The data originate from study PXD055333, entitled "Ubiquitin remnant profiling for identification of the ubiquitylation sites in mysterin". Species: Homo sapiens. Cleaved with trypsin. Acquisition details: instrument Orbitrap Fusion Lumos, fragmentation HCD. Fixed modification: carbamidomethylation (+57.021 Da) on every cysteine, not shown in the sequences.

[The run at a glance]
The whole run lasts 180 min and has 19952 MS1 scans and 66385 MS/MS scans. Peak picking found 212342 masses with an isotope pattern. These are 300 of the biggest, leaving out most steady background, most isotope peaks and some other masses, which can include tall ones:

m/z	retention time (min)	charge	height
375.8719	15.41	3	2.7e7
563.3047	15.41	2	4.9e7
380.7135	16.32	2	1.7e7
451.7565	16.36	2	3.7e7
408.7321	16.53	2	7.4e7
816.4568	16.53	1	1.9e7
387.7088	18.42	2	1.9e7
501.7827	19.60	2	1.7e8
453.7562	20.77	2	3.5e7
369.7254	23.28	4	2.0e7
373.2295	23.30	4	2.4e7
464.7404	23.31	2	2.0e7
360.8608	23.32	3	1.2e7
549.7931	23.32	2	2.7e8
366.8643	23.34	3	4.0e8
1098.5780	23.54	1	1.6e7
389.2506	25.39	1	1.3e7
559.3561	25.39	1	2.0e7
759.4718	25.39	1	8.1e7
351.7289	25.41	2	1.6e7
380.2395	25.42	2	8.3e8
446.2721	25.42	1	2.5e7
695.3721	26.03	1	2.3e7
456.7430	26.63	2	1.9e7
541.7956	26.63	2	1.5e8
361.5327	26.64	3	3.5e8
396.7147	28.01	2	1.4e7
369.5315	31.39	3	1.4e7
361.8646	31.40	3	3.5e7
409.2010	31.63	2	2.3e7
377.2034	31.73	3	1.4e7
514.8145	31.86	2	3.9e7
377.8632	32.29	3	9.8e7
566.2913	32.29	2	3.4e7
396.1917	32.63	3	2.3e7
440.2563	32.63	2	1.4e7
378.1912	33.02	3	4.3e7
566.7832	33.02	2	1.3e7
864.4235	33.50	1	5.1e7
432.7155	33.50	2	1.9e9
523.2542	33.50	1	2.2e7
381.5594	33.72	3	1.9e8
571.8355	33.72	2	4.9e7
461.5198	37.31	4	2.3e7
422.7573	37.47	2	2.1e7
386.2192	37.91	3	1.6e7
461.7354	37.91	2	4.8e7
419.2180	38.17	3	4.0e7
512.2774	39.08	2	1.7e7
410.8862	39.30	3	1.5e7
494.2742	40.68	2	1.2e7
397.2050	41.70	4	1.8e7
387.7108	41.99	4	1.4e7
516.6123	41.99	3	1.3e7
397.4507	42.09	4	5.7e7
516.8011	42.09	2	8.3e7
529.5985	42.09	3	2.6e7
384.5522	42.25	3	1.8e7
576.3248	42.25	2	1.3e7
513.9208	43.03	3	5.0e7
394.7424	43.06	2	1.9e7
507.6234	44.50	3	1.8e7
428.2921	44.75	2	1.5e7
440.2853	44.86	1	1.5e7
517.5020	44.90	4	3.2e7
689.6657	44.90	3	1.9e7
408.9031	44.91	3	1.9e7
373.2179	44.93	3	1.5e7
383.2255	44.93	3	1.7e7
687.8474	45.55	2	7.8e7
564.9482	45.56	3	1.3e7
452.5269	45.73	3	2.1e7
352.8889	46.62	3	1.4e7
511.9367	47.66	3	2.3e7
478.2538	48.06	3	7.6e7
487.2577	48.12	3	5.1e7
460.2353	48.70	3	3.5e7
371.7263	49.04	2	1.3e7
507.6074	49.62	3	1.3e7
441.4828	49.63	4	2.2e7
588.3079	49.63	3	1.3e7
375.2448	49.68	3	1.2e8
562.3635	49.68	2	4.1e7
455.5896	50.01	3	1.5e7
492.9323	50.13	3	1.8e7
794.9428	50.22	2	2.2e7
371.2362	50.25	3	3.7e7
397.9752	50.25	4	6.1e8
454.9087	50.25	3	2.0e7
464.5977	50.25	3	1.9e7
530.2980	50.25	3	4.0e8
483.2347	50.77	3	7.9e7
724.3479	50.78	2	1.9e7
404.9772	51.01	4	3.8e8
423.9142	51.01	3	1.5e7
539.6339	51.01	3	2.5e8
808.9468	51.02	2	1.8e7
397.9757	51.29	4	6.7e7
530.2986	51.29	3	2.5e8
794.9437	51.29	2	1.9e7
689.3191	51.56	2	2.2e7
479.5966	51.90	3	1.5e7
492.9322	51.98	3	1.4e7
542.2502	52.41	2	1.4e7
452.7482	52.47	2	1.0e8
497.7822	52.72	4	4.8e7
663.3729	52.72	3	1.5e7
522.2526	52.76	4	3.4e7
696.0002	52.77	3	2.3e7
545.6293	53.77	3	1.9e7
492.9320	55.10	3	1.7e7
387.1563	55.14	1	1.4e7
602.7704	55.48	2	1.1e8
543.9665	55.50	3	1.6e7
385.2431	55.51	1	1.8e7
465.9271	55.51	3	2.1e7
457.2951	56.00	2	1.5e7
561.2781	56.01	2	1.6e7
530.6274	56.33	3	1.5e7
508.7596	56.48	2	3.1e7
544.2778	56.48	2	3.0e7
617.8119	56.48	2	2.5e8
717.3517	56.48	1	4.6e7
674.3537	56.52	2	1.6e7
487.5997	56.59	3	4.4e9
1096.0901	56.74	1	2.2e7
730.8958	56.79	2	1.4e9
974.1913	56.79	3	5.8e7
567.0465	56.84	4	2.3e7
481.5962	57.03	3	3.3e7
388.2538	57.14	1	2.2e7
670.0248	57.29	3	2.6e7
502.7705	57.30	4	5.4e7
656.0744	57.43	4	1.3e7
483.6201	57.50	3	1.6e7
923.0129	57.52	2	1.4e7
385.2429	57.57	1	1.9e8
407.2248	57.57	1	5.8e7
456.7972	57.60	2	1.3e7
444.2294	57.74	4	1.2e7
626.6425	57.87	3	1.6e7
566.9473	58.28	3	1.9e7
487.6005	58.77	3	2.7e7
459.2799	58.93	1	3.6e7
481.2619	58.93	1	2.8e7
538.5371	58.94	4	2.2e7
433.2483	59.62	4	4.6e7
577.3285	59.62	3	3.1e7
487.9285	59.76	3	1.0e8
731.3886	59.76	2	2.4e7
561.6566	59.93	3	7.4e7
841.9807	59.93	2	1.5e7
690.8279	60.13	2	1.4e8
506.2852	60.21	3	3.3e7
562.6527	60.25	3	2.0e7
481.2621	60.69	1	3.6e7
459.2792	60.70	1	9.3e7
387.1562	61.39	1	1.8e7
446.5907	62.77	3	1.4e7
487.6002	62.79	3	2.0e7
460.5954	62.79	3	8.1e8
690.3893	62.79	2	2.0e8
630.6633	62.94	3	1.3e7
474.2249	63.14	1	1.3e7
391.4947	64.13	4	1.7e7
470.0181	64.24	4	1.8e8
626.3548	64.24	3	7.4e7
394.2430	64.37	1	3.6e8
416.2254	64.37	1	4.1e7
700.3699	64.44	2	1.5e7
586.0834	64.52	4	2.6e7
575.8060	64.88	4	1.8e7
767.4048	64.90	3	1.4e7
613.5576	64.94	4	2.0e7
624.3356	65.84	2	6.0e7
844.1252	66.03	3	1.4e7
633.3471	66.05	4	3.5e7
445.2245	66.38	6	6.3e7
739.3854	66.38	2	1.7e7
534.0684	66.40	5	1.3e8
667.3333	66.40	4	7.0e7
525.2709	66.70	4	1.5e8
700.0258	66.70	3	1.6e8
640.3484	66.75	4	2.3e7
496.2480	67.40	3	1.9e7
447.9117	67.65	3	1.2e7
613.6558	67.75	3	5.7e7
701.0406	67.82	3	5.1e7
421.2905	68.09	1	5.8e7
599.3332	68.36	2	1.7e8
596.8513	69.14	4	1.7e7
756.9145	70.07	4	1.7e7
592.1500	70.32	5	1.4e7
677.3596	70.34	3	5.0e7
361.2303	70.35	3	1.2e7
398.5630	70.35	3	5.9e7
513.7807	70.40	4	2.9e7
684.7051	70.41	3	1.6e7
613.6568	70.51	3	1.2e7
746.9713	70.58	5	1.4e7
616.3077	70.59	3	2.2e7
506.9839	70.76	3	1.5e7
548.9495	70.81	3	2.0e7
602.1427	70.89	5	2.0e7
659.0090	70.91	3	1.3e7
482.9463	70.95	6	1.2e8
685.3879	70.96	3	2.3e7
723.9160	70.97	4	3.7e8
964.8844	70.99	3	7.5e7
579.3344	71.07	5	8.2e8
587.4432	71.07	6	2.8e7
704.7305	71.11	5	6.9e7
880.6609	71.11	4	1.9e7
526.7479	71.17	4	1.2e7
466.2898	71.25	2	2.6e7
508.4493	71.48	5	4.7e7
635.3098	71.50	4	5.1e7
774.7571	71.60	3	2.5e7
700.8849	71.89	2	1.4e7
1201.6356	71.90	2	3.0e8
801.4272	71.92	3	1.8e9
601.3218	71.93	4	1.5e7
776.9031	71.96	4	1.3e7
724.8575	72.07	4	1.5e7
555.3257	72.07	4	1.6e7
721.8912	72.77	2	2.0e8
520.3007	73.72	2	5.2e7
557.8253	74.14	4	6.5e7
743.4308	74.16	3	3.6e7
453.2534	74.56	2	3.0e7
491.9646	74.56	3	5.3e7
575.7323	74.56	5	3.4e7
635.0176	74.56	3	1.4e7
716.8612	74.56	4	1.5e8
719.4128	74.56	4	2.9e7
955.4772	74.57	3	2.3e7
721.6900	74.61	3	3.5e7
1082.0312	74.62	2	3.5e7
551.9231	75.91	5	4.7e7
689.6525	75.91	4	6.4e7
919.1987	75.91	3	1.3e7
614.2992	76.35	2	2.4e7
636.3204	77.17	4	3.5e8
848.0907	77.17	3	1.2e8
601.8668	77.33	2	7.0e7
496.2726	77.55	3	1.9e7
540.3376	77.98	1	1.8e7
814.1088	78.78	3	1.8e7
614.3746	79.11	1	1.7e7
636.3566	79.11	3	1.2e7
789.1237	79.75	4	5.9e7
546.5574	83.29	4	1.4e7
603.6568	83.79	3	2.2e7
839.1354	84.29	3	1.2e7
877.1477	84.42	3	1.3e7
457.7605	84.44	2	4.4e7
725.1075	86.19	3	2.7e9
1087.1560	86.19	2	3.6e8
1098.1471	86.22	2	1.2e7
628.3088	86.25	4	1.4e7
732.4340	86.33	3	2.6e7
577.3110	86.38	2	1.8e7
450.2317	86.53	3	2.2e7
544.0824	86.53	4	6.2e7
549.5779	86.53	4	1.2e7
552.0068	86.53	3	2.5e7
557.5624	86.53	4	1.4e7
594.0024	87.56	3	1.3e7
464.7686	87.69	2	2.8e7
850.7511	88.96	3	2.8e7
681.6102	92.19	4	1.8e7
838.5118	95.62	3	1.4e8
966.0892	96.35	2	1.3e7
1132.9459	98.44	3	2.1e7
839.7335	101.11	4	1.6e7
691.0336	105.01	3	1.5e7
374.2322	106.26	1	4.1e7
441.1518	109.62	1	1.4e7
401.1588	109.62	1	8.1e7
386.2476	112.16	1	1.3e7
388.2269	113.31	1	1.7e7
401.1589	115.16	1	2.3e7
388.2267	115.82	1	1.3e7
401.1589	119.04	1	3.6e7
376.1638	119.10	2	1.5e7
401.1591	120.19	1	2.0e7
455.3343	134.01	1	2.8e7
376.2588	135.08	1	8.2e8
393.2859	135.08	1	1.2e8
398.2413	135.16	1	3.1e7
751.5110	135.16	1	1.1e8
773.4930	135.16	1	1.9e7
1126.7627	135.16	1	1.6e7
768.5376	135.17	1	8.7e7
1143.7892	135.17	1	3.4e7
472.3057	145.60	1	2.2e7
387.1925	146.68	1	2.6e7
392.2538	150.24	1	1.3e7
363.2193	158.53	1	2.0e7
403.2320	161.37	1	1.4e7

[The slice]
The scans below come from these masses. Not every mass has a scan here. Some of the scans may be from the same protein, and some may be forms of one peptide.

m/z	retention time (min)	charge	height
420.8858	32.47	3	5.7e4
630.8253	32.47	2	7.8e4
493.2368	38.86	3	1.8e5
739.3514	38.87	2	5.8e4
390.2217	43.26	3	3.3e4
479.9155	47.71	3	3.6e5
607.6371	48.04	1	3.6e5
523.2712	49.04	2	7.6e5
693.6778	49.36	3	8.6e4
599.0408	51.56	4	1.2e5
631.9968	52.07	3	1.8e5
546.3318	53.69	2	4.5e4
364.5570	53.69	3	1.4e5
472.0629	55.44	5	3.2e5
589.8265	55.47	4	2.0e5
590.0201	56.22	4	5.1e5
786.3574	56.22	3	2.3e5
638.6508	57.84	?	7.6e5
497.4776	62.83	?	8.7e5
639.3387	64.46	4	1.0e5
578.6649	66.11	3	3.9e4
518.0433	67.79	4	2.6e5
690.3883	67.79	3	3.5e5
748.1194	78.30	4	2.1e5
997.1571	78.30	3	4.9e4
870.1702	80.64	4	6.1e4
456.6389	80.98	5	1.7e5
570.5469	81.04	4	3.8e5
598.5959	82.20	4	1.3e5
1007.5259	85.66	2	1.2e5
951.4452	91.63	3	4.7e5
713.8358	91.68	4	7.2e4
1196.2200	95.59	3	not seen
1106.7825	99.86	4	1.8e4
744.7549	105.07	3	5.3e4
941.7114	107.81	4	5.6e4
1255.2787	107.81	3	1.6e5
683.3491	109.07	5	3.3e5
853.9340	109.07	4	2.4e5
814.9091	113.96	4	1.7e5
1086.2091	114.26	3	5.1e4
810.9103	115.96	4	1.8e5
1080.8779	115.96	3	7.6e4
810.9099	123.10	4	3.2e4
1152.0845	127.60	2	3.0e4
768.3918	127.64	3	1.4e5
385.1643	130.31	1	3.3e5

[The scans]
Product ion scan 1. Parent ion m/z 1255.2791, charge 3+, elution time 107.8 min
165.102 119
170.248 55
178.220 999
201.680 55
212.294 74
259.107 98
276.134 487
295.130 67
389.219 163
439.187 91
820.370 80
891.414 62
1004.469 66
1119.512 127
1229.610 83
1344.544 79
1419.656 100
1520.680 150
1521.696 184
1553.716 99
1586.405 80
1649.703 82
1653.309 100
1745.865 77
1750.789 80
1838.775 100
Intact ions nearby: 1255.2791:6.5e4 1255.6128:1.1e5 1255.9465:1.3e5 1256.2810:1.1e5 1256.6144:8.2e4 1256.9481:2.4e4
Match: FQIATVTEK(gg)GVEIEGPLSTETNWDIAHMISGFE (0.90)
From: Proteasome subunit beta type-4 (PSMB4, P28070)
Labelled peaks:
295.13: y2
439.19: y4
820.37: y7
891.41: y8
1004.47: y9
1119.51: y10
1419.66: y12
1520.68: y13
1649.70: y14
1750.79: y15
276.13: b2
389.22: b3
259.11: b2-NH3
1521.70: y13 M+1

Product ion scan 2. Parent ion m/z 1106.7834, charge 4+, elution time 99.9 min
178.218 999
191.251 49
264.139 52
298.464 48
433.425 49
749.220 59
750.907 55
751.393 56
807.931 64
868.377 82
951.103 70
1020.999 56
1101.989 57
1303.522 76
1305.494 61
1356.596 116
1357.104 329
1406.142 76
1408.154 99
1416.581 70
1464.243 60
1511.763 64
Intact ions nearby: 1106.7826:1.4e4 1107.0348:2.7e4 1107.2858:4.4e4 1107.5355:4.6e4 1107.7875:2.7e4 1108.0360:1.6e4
Match: NPTDKPVIGISTYNIVPFEAGQYFNK(gg)IQCFCFEEQR (0.55); alternatively NPTDK(gg)PVIGISTYNIVPFEAGQYFNKIQCFCFEEQR (0.05); alternatively anything else (0.40)
Localization is not certain.
From: Cytochrome c oxidase assembly protein COX11, mitochondrial (COX11, Q9Y6N1), if the peptide is right
Labelled peaks for the leading candidate:
868.38: y6
1303.52: y9
1416.58: y10
1356.60: y20^2+
1406.14: y21^2+
1357.10: y20^2+ M+1

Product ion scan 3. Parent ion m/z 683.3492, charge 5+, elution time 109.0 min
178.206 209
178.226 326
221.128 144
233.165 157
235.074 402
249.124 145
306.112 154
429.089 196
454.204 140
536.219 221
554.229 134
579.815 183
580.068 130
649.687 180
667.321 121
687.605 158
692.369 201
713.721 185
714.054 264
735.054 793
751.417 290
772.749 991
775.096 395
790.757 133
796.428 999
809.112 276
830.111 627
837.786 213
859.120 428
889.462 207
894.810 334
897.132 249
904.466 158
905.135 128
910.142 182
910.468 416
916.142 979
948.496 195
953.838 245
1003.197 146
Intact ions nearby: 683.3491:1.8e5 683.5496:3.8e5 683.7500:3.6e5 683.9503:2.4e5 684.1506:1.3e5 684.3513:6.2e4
Match: M(ox)SATFIGNSTAIQELFKRISEQFTAM(ox)FRR (0.90)
From: Tubulin beta-4B chain (TUBB4B, P68371) (or a close relative)
Labelled peaks:
692.37: y16^3+
735.05: y17^3+
772.75: y18^3+
796.43: y19^3+
830.11: y20^3+
859.12: y21^3+
897.13: y22^3+
916.14: y23^3+
953.84: y24^3+
235.07: b2
306.11: b3
554.23: b5
536.22: b5-H2O
221.13: int(TF-CO)
249.12: int(TF)

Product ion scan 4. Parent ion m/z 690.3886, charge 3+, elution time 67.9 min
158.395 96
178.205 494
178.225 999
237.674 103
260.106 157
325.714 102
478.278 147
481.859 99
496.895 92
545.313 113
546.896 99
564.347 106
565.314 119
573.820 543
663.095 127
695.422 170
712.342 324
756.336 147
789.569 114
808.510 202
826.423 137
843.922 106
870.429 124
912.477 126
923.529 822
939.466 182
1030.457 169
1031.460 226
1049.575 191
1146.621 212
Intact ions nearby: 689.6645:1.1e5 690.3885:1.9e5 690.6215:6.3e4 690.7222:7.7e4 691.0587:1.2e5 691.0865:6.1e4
Match: RPQVTLLDPNEK(gg)YLLR (0.90)
From: NADH-cytochrome b5 reductase 1 (CYB5R1, Q9UHQ9)
Labelled peaks:
564.35: y4
1049.58: y7
1146.62: y8
573.82: y8^2+
695.42: b6
808.51: b7
923.53: b8
565.31: b5-NH3
826.42: b13-NH3^2+

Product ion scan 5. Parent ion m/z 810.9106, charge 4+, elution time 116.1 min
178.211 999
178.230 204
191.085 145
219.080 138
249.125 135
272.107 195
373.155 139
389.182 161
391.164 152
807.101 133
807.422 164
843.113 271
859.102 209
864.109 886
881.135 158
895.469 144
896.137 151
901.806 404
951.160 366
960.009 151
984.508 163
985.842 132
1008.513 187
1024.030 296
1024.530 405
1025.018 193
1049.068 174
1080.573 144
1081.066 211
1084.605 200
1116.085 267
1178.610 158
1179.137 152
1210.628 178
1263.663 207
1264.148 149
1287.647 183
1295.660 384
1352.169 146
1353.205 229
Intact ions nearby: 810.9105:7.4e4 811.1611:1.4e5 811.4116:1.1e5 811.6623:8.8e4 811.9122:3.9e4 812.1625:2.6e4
Match: MSATFIGNSTAIQELFKRISEQFTAM(ox)FR (0.90)
From: Tubulin beta-4B chain (TUBB4B, P68371) (or a close relative)
Labelled peaks:
895.47: y14^2+
960.01: y15^2+
1024.03: y16^2+
1080.57: y17^2+
1116.09: y18^2+
807.10: y20^3+
1295.66: y22^2+
864.11: y22^3+
901.81: y23^3+
984.51: y25^3+
219.08: b2
391.16: b4
1263.66: y22-CH4SO^2+
272.11: b3-H2O
373.16: b4-H2O
191.09: a2
1024.53: y16^2+ M+1
1081.07: y17^2+ M+1

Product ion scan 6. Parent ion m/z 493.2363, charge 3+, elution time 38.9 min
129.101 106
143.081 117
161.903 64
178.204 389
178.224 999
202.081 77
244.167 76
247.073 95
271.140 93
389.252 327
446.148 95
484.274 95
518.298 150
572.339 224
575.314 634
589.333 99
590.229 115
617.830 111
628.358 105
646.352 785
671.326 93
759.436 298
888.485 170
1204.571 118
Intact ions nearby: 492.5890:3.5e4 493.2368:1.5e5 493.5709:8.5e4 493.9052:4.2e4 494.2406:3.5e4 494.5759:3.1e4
Match: AAMDNSEIAGEK(gg)K (0.95)
From: MICOS complex subunit MIC60 (IMMT, Q16891)
Labelled peaks:
389.25: y2
518.30: y3
575.31: y4
646.35: y5
759.44: y6
888.49: y7
1204.57: y10
143.08: b2
590.23: b6
129.10: y1-H2O
202.08: int(NS)
247.07: int(MD)

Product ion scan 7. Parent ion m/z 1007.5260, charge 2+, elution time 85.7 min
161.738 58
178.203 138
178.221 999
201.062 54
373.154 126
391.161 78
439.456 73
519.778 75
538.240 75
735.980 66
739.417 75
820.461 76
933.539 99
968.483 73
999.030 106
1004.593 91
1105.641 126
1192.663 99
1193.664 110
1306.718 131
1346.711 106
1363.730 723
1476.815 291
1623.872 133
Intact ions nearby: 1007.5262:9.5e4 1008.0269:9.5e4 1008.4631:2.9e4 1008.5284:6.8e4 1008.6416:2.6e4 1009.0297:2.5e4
Match: MSATFIGNSTAIQELFKR (0.60); alternatively MASTFIGNSTAIQELFKR (0.30); alternatively M(ox)AATFIGNSTAIQELFKR (0.05)
The fragments do not clearly separate these candidates.
From: Tubulin beta-4B chain (TUBB4B, P68371) (or a close relative), if the peptide is right
Labelled peaks for the leading candidate:
820.46: y6
933.54: y7
1004.59: y8
1105.64: y9
1192.66: y10
1306.72: y11
1363.73: y12
1476.82: y13
1623.87: y14
391.16: b4
538.24: b5
1346.71: y12-NH3
373.15: b4-H2O
999.03: precursor-NH3^2+
1193.66: y10 M+1

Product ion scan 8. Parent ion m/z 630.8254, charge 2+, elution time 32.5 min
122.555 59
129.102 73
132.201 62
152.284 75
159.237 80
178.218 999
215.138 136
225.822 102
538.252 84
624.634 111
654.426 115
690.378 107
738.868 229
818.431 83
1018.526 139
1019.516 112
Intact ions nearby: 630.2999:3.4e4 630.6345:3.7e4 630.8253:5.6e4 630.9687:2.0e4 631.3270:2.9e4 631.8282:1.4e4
Match: ELAEQK(gg)ATEK (0.90)
From: MICOS complex subunit MIC60 (IMMT, Q16891)
Labelled peaks:
690.38: y5
818.43: y6
1018.53: y8
129.10: y1-H2O
215.14: a2

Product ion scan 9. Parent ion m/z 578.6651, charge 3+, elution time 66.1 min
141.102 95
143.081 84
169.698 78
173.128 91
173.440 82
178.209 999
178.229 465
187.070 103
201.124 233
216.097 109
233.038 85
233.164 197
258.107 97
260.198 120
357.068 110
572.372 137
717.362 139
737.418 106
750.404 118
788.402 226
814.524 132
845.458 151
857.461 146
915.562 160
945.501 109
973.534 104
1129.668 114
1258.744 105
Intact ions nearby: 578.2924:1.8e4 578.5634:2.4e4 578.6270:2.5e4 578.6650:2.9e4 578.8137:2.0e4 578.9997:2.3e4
Match: IFSQETLTK(gg)AQILK (0.90)
From: Prenylcysteine oxidase 1 (PCYOX1, Q9UHG3)
Labelled peaks:
260.20: y2
572.37: y5
814.52: y6
915.56: y7
1258.74: y10
737.42: y12^2+
233.16: a2

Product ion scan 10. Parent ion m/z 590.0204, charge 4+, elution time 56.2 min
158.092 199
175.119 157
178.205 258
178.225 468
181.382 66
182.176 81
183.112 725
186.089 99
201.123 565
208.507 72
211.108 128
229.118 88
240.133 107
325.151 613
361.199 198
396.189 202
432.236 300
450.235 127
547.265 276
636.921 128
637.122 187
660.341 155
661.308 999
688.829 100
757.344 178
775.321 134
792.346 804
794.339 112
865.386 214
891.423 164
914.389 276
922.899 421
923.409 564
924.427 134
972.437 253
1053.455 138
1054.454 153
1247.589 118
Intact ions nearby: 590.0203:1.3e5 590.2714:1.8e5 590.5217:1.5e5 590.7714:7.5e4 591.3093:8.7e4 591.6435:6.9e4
Match: EVNAVDSEHEK(gg)NVMNDAWR (0.99)
From: Insulin-degrading enzyme (IDE, P14735)
Labelled peaks:
175.12: y1
361.20: y2
432.24: y3
547.27: y4
661.31: y5
792.35: y6
891.42: y7
1247.59: y9
688.83: y10^2+
757.34: y11^2+
865.39: y13^2+
922.90: y14^2+
972.44: y15^2+
229.12: b2
158.09: y1-NH3
775.32: y6-NH3
914.39: y14-NH3^2+
211.11: b2-H2O
325.15: b3-H2O
396.19: b4-H2O
201.12: a2
186.09: int(NA)
923.41: y14^2+ M+1

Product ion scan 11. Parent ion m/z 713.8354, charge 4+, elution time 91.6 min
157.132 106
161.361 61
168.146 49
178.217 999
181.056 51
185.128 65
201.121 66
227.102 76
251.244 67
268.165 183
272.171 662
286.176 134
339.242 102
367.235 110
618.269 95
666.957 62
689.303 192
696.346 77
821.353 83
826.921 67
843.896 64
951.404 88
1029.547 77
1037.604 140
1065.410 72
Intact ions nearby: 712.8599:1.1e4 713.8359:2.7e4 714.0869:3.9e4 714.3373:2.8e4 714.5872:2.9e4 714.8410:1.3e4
Match: ALTVPELTQQMFDAK(gg)NMMAACDPR (0.90)
From: Tubulin beta-4B chain (TUBB4B, P68371) (or a close relative)
Labelled peaks:
272.17: y2
618.27: y5
689.30: y6
185.13: b2
286.18: b3
268.17: b3-H2O
367.24: b4-H2O
157.13: a2
201.12: int(TV)
227.10: int(PE)

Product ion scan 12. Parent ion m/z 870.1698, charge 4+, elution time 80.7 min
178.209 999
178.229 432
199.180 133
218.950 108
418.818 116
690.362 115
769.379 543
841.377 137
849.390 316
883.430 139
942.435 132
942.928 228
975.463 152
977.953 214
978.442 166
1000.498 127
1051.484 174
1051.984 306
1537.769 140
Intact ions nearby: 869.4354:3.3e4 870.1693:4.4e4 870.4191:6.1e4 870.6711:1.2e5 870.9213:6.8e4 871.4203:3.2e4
Match: LISK(gg)PVASDSTYFAWCPDGEHILTATCAPR (0.60); alternatively anything else (0.40)
From: Eukaryotic translation initiation factor 2A (EIF2A, Q9BY44), if the peptide is right
Labelled peaks:
1537.77: y14
769.38: y14^2+
849.39: y15^2+
942.44: y16^2+
977.95: y17^2+
1051.48: y18^2+
199.18: a2
942.93: y16^2+ M+1
1051.98: y18^2+ M+1

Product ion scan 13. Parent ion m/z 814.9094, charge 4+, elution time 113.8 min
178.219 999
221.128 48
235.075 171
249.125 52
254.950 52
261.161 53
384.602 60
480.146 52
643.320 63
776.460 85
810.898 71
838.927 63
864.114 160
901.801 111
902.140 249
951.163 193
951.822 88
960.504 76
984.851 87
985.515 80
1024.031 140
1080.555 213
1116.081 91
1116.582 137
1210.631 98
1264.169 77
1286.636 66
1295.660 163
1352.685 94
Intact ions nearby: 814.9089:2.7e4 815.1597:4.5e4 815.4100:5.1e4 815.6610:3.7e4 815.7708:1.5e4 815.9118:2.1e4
Compared with scan 5, the neutral mass is about 16.00 Da heavier. The peaks in common include scan 5's y16^2+, y17^2+, y18^2+, y22^2+, y22^3+ and y23^3+. Moved by the same mass: scan 5's b2 to 235.08.
Match: M(ox)SATFIGNSTAIQELFKRISEQFTAM(ox)FR (0.65); alternatively MSSTFIGNSTAIQELFKRISEQFTAM(ox)FR (0.20)
The fragments do not clearly separate these candidates.
From: Tubulin beta-4B chain (TUBB4B, P68371) (or a close relative), if the peptide is right
Labelled peaks for the leading candidate:
838.93: y13^2+
1024.03: y16^2+
1080.56: y17^2+
1116.08: y18^2+
1295.66: y22^2+
864.11: y22^3+
901.80: y23^3+
235.08: b2
1286.64: y22-H2O^2+
902.14: y23^3+ M+1
1116.58: y18^2+ M+1

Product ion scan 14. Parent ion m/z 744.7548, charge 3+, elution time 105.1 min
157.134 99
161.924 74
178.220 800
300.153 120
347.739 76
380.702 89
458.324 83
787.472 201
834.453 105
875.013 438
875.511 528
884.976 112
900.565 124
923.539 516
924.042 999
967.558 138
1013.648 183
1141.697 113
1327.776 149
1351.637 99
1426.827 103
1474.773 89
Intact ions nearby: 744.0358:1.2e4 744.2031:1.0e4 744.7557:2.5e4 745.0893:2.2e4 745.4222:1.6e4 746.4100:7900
Match: LADSPPPQVWQLISK(gg)VLAR (0.99)
From: Ubiquitin-like protein 4A (UBL4A, P11441)
Labelled peaks:
787.47: y6
900.57: y7
1013.65: y8
1141.70: y9
1327.78: y10
1426.83: y11
875.01: y14^2+
923.54: y15^2+
300.15: b3
157.13: a2
875.51: y14^2+ M+1
924.04: y15^2+ M+1

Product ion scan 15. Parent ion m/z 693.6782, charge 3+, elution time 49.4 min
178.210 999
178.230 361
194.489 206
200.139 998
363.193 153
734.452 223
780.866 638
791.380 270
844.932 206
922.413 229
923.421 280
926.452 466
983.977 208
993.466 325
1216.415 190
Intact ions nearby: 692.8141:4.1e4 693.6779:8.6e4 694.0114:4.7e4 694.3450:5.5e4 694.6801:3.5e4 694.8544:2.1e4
Match: NIYKPNNK(gg)AMADELSEK (0.70); alternatively NIYK(gg)PNNKAMADELSEK (0.20)
Localization is not certain.
From: Caveolin-1 (CAV1, Q03135)
Labelled peaks for the leading candidate:
363.19: y3
791.38: y7
922.41: y8
993.47: y9
780.87: y13^2+
844.93: y14^2+
926.45: y15^2+
200.14: a2

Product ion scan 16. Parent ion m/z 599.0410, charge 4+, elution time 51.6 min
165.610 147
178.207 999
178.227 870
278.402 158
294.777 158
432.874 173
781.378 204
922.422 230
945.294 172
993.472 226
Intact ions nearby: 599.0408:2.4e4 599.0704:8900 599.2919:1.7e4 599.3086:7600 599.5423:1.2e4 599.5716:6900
Match: EQGNIYKPNNK(gg)AMADELSEK (0.40); alternatively EQGNIYK(gg)PNNKAMADELSEK (0.20); alternatively anything else (0.40)
Localization is not certain.
From: Caveolin-1 (CAV1, Q03135), if the peptide is right
Labelled peaks for the leading candidate:
922.42: y8
993.47: y9

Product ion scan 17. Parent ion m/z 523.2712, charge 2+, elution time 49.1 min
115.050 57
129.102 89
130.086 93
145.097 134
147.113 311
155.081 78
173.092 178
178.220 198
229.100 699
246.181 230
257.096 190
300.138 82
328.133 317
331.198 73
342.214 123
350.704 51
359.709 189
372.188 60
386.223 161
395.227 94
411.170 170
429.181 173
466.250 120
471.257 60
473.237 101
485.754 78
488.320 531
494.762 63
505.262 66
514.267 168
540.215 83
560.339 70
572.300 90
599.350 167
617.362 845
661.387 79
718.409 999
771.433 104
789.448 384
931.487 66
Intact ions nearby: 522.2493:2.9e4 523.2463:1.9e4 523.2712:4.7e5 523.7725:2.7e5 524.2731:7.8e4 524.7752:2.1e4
Match: unidentified

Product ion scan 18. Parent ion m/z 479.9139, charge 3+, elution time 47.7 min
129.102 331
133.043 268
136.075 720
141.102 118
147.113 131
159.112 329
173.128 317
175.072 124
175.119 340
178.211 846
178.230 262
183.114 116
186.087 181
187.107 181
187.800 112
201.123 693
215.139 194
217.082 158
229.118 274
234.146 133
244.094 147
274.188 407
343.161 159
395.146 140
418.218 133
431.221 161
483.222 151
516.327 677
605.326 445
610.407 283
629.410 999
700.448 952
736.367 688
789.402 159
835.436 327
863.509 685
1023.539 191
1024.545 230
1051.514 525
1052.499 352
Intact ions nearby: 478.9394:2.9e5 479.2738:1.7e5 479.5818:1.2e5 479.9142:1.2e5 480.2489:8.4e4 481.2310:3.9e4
Match: ISSVSEVMK(gg)ESK (0.99)
From: MICOS complex subunit MIC60 (IMMT, Q16891)
Labelled peaks:
147.11: y1
234.15: y2
605.33: y4
736.37: y5
835.44: y6
418.22: y6^2+
1051.51: y8
201.12: b2
129.10: y1-H2O
183.11: b2-H2O
173.13: a2

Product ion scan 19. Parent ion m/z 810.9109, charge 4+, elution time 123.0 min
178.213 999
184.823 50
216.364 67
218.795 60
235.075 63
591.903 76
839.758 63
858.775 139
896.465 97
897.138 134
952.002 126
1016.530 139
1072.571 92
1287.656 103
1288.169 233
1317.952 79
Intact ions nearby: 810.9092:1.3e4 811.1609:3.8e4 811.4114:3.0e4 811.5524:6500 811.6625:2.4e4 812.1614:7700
Relative to scan 3, this peptide measures about 172.10 Da lighter. The peaks in common include scan 3's b2. Shifted by that mass, divided by the ion's charge: scan 3's y22^3+ to 839.76 (y21^3+ here), y23^3+ to 858.78 (y22^3+ here), y24^3+ to 896.47 (y23^3+ here).
Match: M(ox)SATFIGNSTAIQELFKRISEQFTAMFR (0.60); alternatively anything else (0.40)
From: Tubulin beta-4B chain (TUBB4B, P68371) (or a close relative), if the peptide is right
Labelled peaks:
952.00: y15^2+
1072.57: y17^2+
839.76: y21^3+
1287.66: y22^2+
858.78: y22^3+
896.47: y23^3+
235.08: b2

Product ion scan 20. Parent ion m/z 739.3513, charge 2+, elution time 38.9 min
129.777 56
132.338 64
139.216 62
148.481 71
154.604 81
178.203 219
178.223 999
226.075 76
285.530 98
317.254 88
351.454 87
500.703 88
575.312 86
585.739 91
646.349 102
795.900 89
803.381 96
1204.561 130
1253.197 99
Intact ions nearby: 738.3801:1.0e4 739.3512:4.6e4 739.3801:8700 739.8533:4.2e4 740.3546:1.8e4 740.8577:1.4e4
The same neutral mass as scan 6, at another charge and at about the same time. Shared peaks include scan 6's y4, y5 and y10.
Match: AAMDNSEIAGEK(gg)K (0.80); alternatively AAMDNSEIAGEKK(gg) (0.10)
Localization is not certain.
From: MICOS complex subunit MIC60 (IMMT, Q16891)
Labelled peaks for the leading candidate:
575.31: y4
646.35: y5
1204.56: y10

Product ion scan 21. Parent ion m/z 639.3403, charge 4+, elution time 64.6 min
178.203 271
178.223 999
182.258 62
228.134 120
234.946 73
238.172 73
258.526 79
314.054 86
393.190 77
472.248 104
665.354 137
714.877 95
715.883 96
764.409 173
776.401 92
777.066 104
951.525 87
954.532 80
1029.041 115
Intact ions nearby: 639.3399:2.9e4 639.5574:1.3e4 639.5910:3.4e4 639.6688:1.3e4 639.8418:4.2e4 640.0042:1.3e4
Match: VQAAQSEAK(gg)VVSQYHELVVQAR (0.90)
From: MICOS complex subunit MIC60 (IMMT, Q16891)
Labelled peaks:
951.53: y8
665.35: y11^2+
714.88: y12^2+
764.41: y13^2+
1029.04: y17^2+
776.40: y20^3+
228.13: b2

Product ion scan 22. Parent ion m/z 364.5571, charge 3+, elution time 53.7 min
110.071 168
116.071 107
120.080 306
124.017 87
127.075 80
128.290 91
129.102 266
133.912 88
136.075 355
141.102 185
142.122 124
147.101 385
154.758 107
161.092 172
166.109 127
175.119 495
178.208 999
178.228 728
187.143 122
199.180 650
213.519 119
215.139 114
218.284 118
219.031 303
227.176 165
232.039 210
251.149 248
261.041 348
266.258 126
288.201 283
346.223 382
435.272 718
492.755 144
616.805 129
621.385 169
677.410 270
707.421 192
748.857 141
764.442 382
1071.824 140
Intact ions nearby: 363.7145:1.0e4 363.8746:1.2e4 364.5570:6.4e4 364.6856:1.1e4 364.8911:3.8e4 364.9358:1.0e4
Match: ILTSK(gg)FLR (0.99)
From: C-Maf-inducing protein (CMIP, Q8IY22)
Labelled peaks:
175.12: y1
288.20: y2
435.27: y3
677.41: y4
764.44: y5
227.18: b2
199.18: a2
120.08: Imm-F

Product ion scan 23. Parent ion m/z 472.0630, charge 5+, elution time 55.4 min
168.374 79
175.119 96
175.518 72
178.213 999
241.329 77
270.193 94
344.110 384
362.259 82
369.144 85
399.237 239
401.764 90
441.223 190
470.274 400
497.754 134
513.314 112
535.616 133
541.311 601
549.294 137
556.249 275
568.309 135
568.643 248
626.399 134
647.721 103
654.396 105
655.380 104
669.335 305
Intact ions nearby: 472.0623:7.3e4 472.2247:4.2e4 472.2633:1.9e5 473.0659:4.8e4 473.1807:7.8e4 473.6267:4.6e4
Match: RLEAALVK(gg)RPNPDILDHER (0.99)
From: Serine/arginine repetitive matrix protein 2 (SRRM2, Q9UQ35)
Labelled peaks:
175.12: y1
441.22: y3
556.25: y4
669.34: y5
497.75: y8^2+
568.31: y13^3+
270.19: b2
399.24: b3
470.27: b4
541.31: b5
654.40: b6
513.31: a5
626.40: a6
568.64: y13^3+ M+1

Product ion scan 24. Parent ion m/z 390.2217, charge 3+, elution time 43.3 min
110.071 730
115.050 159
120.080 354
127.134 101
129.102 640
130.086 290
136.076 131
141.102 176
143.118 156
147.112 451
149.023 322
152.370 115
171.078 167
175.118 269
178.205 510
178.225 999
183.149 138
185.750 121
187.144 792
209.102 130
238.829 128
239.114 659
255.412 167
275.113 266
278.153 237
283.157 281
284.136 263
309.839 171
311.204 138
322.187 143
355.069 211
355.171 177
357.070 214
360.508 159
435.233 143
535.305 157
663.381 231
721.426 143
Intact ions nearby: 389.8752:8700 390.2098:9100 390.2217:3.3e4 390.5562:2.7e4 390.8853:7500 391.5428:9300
Match: not identified

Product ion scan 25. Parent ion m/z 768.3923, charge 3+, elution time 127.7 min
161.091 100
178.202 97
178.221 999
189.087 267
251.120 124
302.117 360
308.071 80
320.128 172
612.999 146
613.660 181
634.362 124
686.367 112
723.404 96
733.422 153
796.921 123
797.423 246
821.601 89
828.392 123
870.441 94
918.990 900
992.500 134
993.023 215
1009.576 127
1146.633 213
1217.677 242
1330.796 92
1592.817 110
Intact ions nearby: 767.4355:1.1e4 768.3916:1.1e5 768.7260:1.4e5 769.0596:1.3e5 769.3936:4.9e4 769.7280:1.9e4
Match: TSMFPFFDIAHYLVSVMAVK (0.99)
From: Trimeric intracellular cation channel type B (TMEM38B, Q9NVV0)
Labelled peaks:
634.36: y6
733.42: y7
1009.58: y9
1146.63: y10
1217.68: y11
723.40: y13^2+
796.92: y14^2+
918.99: y16^2+
189.09: b2
320.13: b3
302.12: b3-H2O
161.09: a2

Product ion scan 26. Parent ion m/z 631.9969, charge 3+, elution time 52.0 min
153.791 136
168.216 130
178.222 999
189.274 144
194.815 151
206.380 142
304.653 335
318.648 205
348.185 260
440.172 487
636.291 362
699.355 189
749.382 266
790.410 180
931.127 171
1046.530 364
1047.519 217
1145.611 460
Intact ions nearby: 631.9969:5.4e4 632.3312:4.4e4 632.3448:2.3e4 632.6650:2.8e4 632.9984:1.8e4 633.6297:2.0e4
Match: HAACPVLVGNK(gg)WVSNK (0.85); alternatively HAACPVLVGNKWVSNK(gg) (0.05)
Localization is not certain.
From: Prolyl 4-hydroxylase subunit alpha-1 (P4HA1, P13674)
Labelled peaks for the leading candidate:
348.19: y3
1046.53: y8
1145.61: y9
440.17: b4
636.29: b6
318.65: b6^2+
749.38: b7

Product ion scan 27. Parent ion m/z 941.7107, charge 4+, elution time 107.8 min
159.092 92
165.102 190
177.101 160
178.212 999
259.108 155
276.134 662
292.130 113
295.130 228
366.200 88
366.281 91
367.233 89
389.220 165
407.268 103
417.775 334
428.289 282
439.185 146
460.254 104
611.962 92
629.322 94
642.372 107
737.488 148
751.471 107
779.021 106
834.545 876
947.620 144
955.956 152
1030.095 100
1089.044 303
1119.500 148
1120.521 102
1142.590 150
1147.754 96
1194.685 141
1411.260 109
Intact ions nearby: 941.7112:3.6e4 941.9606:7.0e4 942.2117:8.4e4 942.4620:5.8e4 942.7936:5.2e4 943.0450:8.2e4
The same neutral mass as scan 1, in a different charge state and at about the same time. Recurring here: that scan's b2, b3, y2, y4 and y10.
Match: FQIATVTEK(gg)GVEIEGPLSTETNWDIAHMISGFE (0.60); alternatively anything else (0.40)
From: Proteasome subunit beta type-4 (PSMB4, P28070), if the peptide is right
Labelled peaks:
295.13: y2
439.19: y4
1119.50: y10
276.13: b2
389.22: b3
460.25: b4
259.11: b2-NH3
642.37: b6-H2O
292.13: int(SGF)
159.09: Imm-W

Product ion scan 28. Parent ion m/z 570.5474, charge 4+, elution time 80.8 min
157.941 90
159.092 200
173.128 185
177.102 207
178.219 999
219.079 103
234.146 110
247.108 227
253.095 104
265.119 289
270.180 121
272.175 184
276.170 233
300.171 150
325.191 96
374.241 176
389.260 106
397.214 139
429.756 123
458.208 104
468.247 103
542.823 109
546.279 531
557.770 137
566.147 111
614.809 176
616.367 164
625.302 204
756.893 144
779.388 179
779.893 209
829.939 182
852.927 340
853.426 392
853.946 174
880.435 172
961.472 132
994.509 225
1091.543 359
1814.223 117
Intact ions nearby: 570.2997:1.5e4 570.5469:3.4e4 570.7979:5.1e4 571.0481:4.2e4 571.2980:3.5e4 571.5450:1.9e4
Match: FKLWFTLDHPPKDWAYSK (0.99)
From: NADH-cytochrome b5 reductase 1 (CYB5R1, Q9UHQ9)
Labelled peaks:
234.15: y2
397.21: y3
468.25: y4
994.51: y8
1091.54: y9
546.28: y9^2+
614.81: y10^2+
779.39: y13^2+
852.93: y14^2+
276.17: b2
389.26: b3
880.44: y7-NH3
159.09: Imm-W
779.89: y13^2+ M+1
853.43: y14^2+ M+1

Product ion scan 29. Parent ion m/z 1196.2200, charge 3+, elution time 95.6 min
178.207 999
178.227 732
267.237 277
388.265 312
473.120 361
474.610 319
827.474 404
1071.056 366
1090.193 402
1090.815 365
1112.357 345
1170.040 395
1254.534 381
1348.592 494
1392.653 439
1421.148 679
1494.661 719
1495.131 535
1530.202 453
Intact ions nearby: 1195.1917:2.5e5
Match: unassigned

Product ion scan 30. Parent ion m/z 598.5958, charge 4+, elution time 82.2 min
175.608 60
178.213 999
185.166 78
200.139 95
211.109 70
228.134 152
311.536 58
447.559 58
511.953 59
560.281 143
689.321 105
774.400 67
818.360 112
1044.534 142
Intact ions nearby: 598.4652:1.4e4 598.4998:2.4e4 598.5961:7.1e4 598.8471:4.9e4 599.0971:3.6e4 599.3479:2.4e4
Match: LNLVVKPLEK(gg)VLLEEGEAQR (0.45); alternatively LNLVVK(gg)PLEKVLLEEGEAQR (0.45)
Localization is not certain.
From: Ubiquitin-like protein 4A (UBL4A, P11441)
Labelled peaks for the leading candidate:
560.28: y5
689.32: y6
818.36: y7
1044.53: y9
228.13: b2
211.11: b2-NH3
200.14: a2

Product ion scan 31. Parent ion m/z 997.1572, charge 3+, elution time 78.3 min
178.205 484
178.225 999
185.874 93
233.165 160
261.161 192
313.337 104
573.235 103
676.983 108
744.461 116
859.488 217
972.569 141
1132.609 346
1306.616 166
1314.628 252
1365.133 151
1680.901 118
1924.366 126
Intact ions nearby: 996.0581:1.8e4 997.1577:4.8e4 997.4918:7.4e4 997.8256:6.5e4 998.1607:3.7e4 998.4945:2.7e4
Match: FLTPCYHPNVDTQGNICLDILK(gg)EK (0.90)
From: Ubiquitin-conjugating enzyme E2 C (UBE2C, O00762)
Labelled peaks:
744.46: y5
859.49: y6
972.57: y7
1132.61: y8
1314.63: y21^2+
1365.13: y22^2+
261.16: b2
233.17: a2

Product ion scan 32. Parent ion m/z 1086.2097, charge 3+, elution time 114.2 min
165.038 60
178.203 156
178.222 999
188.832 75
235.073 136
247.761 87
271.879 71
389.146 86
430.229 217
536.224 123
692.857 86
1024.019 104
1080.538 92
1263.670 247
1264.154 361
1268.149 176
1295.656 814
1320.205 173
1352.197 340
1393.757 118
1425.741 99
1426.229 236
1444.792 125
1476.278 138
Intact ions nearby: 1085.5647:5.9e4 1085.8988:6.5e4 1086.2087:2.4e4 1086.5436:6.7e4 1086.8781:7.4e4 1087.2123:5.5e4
Match: M(ox)SATFIGNSTAIQELFKRISEQFTAM(ox)FR (0.35); alternatively MSSTFIGNSTAIQELFKRISEQFTAM(ox)FR (0.25); alternatively anything else (0.40)
The fragments do not clearly separate these candidates.
From: Tubulin beta-4B chain (TUBB4B, P68371) (or a close relative), if the peptide is right
Labelled peaks for the leading candidate:
1024.02: y16^2+
1295.66: y22^2+
1352.20: y23^2+
1425.74: y24^2+
1476.28: y25^2+
235.07: b2
1320.21: y23-CH4SO^2+
389.15: b4-H2O
536.22: b5-H2O
1080.54: precursor-NH3^3+

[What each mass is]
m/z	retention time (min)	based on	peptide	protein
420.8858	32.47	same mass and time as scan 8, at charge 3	ELAEQK(gg)ATEK	IMMT
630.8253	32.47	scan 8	ELAEQK(gg)ATEK	IMMT
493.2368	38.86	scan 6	AAMDNSEIAGEK(gg)K	IMMT
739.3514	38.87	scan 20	AAMDNSEIAGEK(gg)K (site uncertain)	IMMT
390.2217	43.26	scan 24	unassigned	-
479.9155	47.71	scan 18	ISSVSEVMK(gg)ESK	IMMT
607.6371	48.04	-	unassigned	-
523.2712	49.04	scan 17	unassigned	-
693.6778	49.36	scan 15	NIYKPNNK(gg)AMADELSEK (site uncertain)	CAV1
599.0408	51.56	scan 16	EQGNIYKPNNK(gg)AMADELSEK (only a guess)	CAV1, if the peptide is right
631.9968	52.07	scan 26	HAACPVLVGNK(gg)WVSNK (site uncertain)	P4HA1
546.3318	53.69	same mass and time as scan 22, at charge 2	ILTSK(gg)FLR	CMIP
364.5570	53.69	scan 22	ILTSK(gg)FLR	CMIP
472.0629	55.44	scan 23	RLEAALVK(gg)RPNPDILDHER	SRRM2
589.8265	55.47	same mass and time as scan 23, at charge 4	RLEAALVK(gg)RPNPDILDHER	SRRM2
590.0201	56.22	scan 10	EVNAVDSEHEK(gg)NVMNDAWR	IDE
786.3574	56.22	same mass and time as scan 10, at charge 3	EVNAVDSEHEK(gg)NVMNDAWR	IDE
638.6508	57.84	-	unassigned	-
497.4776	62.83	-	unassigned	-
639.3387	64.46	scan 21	VQAAQSEAK(gg)VVSQYHELVVQAR	IMMT
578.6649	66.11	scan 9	IFSQETLTK(gg)AQILK	PCYOX1
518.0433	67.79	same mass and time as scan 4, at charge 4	RPQVTLLDPNEK(gg)YLLR	CYB5R1
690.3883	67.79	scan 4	RPQVTLLDPNEK(gg)YLLR	CYB5R1
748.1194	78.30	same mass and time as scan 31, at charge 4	FLTPCYHPNVDTQGNICLDILK(gg)EK	UBE2C
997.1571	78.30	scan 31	FLTPCYHPNVDTQGNICLDILK(gg)EK	UBE2C
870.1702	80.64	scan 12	LISK(gg)PVASDSTYFAWCPDGEHILTATCAPR (uncertain)	EIF2A, if the peptide is right
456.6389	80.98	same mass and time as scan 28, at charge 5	FKLWFTLDHPPKDWAYSK	CYB5R1
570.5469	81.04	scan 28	FKLWFTLDHPPKDWAYSK	CYB5R1
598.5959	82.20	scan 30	LNLVVKPLEK(gg)VLLEEGEAQR (site uncertain)	UBL4A
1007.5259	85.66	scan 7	MSATFIGNSTAIQELFKR (uncertain)	TUBB4B (or a close relative), if the peptide is right
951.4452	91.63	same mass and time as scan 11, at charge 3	ALTVPELTQQMFDAK(gg)NMMAACDPR	TUBB4B (or a close relative)
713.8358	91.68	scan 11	ALTVPELTQQMFDAK(gg)NMMAACDPR	TUBB4B (or a close relative)
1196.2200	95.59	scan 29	unassigned	-
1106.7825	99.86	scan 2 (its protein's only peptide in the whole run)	NPTDKPVIGISTYNIVPFEAGQYFNK(gg)IQCFCFEEQR (uncertain)	COX11, if the peptide is right (rests on one peptide)
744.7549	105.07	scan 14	LADSPPPQVWQLISK(gg)VLAR	UBL4A
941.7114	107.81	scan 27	FQIATVTEK(gg)GVEIEGPLSTETNWDIAHMISGFE (uncertain)	PSMB4, if the peptide is right
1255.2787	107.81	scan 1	FQIATVTEK(gg)GVEIEGPLSTETNWDIAHMISGFE	PSMB4
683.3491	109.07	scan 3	M(ox)SATFIGNSTAIQELFKRISEQFTAM(ox)FRR	TUBB4B (or a close relative)
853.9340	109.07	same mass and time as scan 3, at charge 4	M(ox)SATFIGNSTAIQELFKRISEQFTAM(ox)FRR	TUBB4B (or a close relative)
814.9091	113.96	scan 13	M(ox)SATFIGNSTAIQELFKRISEQFTAM(ox)FR (uncertain)	TUBB4B (or a close relative), if the peptide is right
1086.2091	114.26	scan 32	M(ox)SATFIGNSTAIQELFKRISEQFTAM(ox)FR (only a guess)	TUBB4B (or a close relative), if the peptide is right
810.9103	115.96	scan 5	MSATFIGNSTAIQELFKRISEQFTAM(ox)FR	TUBB4B (or a close relative)
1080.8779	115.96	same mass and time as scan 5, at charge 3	MSATFIGNSTAIQELFKRISEQFTAM(ox)FR	TUBB4B (or a close relative)
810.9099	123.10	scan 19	M(ox)SATFIGNSTAIQELFKRISEQFTAMFR (uncertain)	TUBB4B (or a close relative), if the peptide is right
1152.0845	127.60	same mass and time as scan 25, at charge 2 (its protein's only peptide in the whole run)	TSMFPFFDIAHYLVSVMAVK	TMEM38B (rests on one peptide)
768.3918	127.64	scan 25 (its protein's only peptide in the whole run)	TSMFPFFDIAHYLVSVMAVK	TMEM38B (rests on one peptide)
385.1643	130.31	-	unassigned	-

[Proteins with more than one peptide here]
- Scans 3, 5 and 11: 3 peptides of Tubulin beta-4B chain (TUBB4B, P68371). These scans cover residues 283-306 and 363-391 of its 445 residues. Each could also come from a close relative. Scans 7, 13, 19 and 32 may belong here too.
- Scans 4 and 28: 2 peptides of NADH-cytochrome b5 reductase 1 (CYB5R1, Q9UHQ9). These scans cover residues 35-50 and 237-254 of its 305 residues.
- Scans 6, 8, 18, 20 and 21: 4 peptides of MICOS complex subunit MIC60 (IMMT, Q16891). These scans cover residues 111-122, 258-270, 345-366 and 418-427 of its 758 residues.
- Scans 14 and 30: 2 peptides of Ubiquitin-like protein 4A (UBL4A, P11441). These scans cover residues 67-105 of its 157 residues.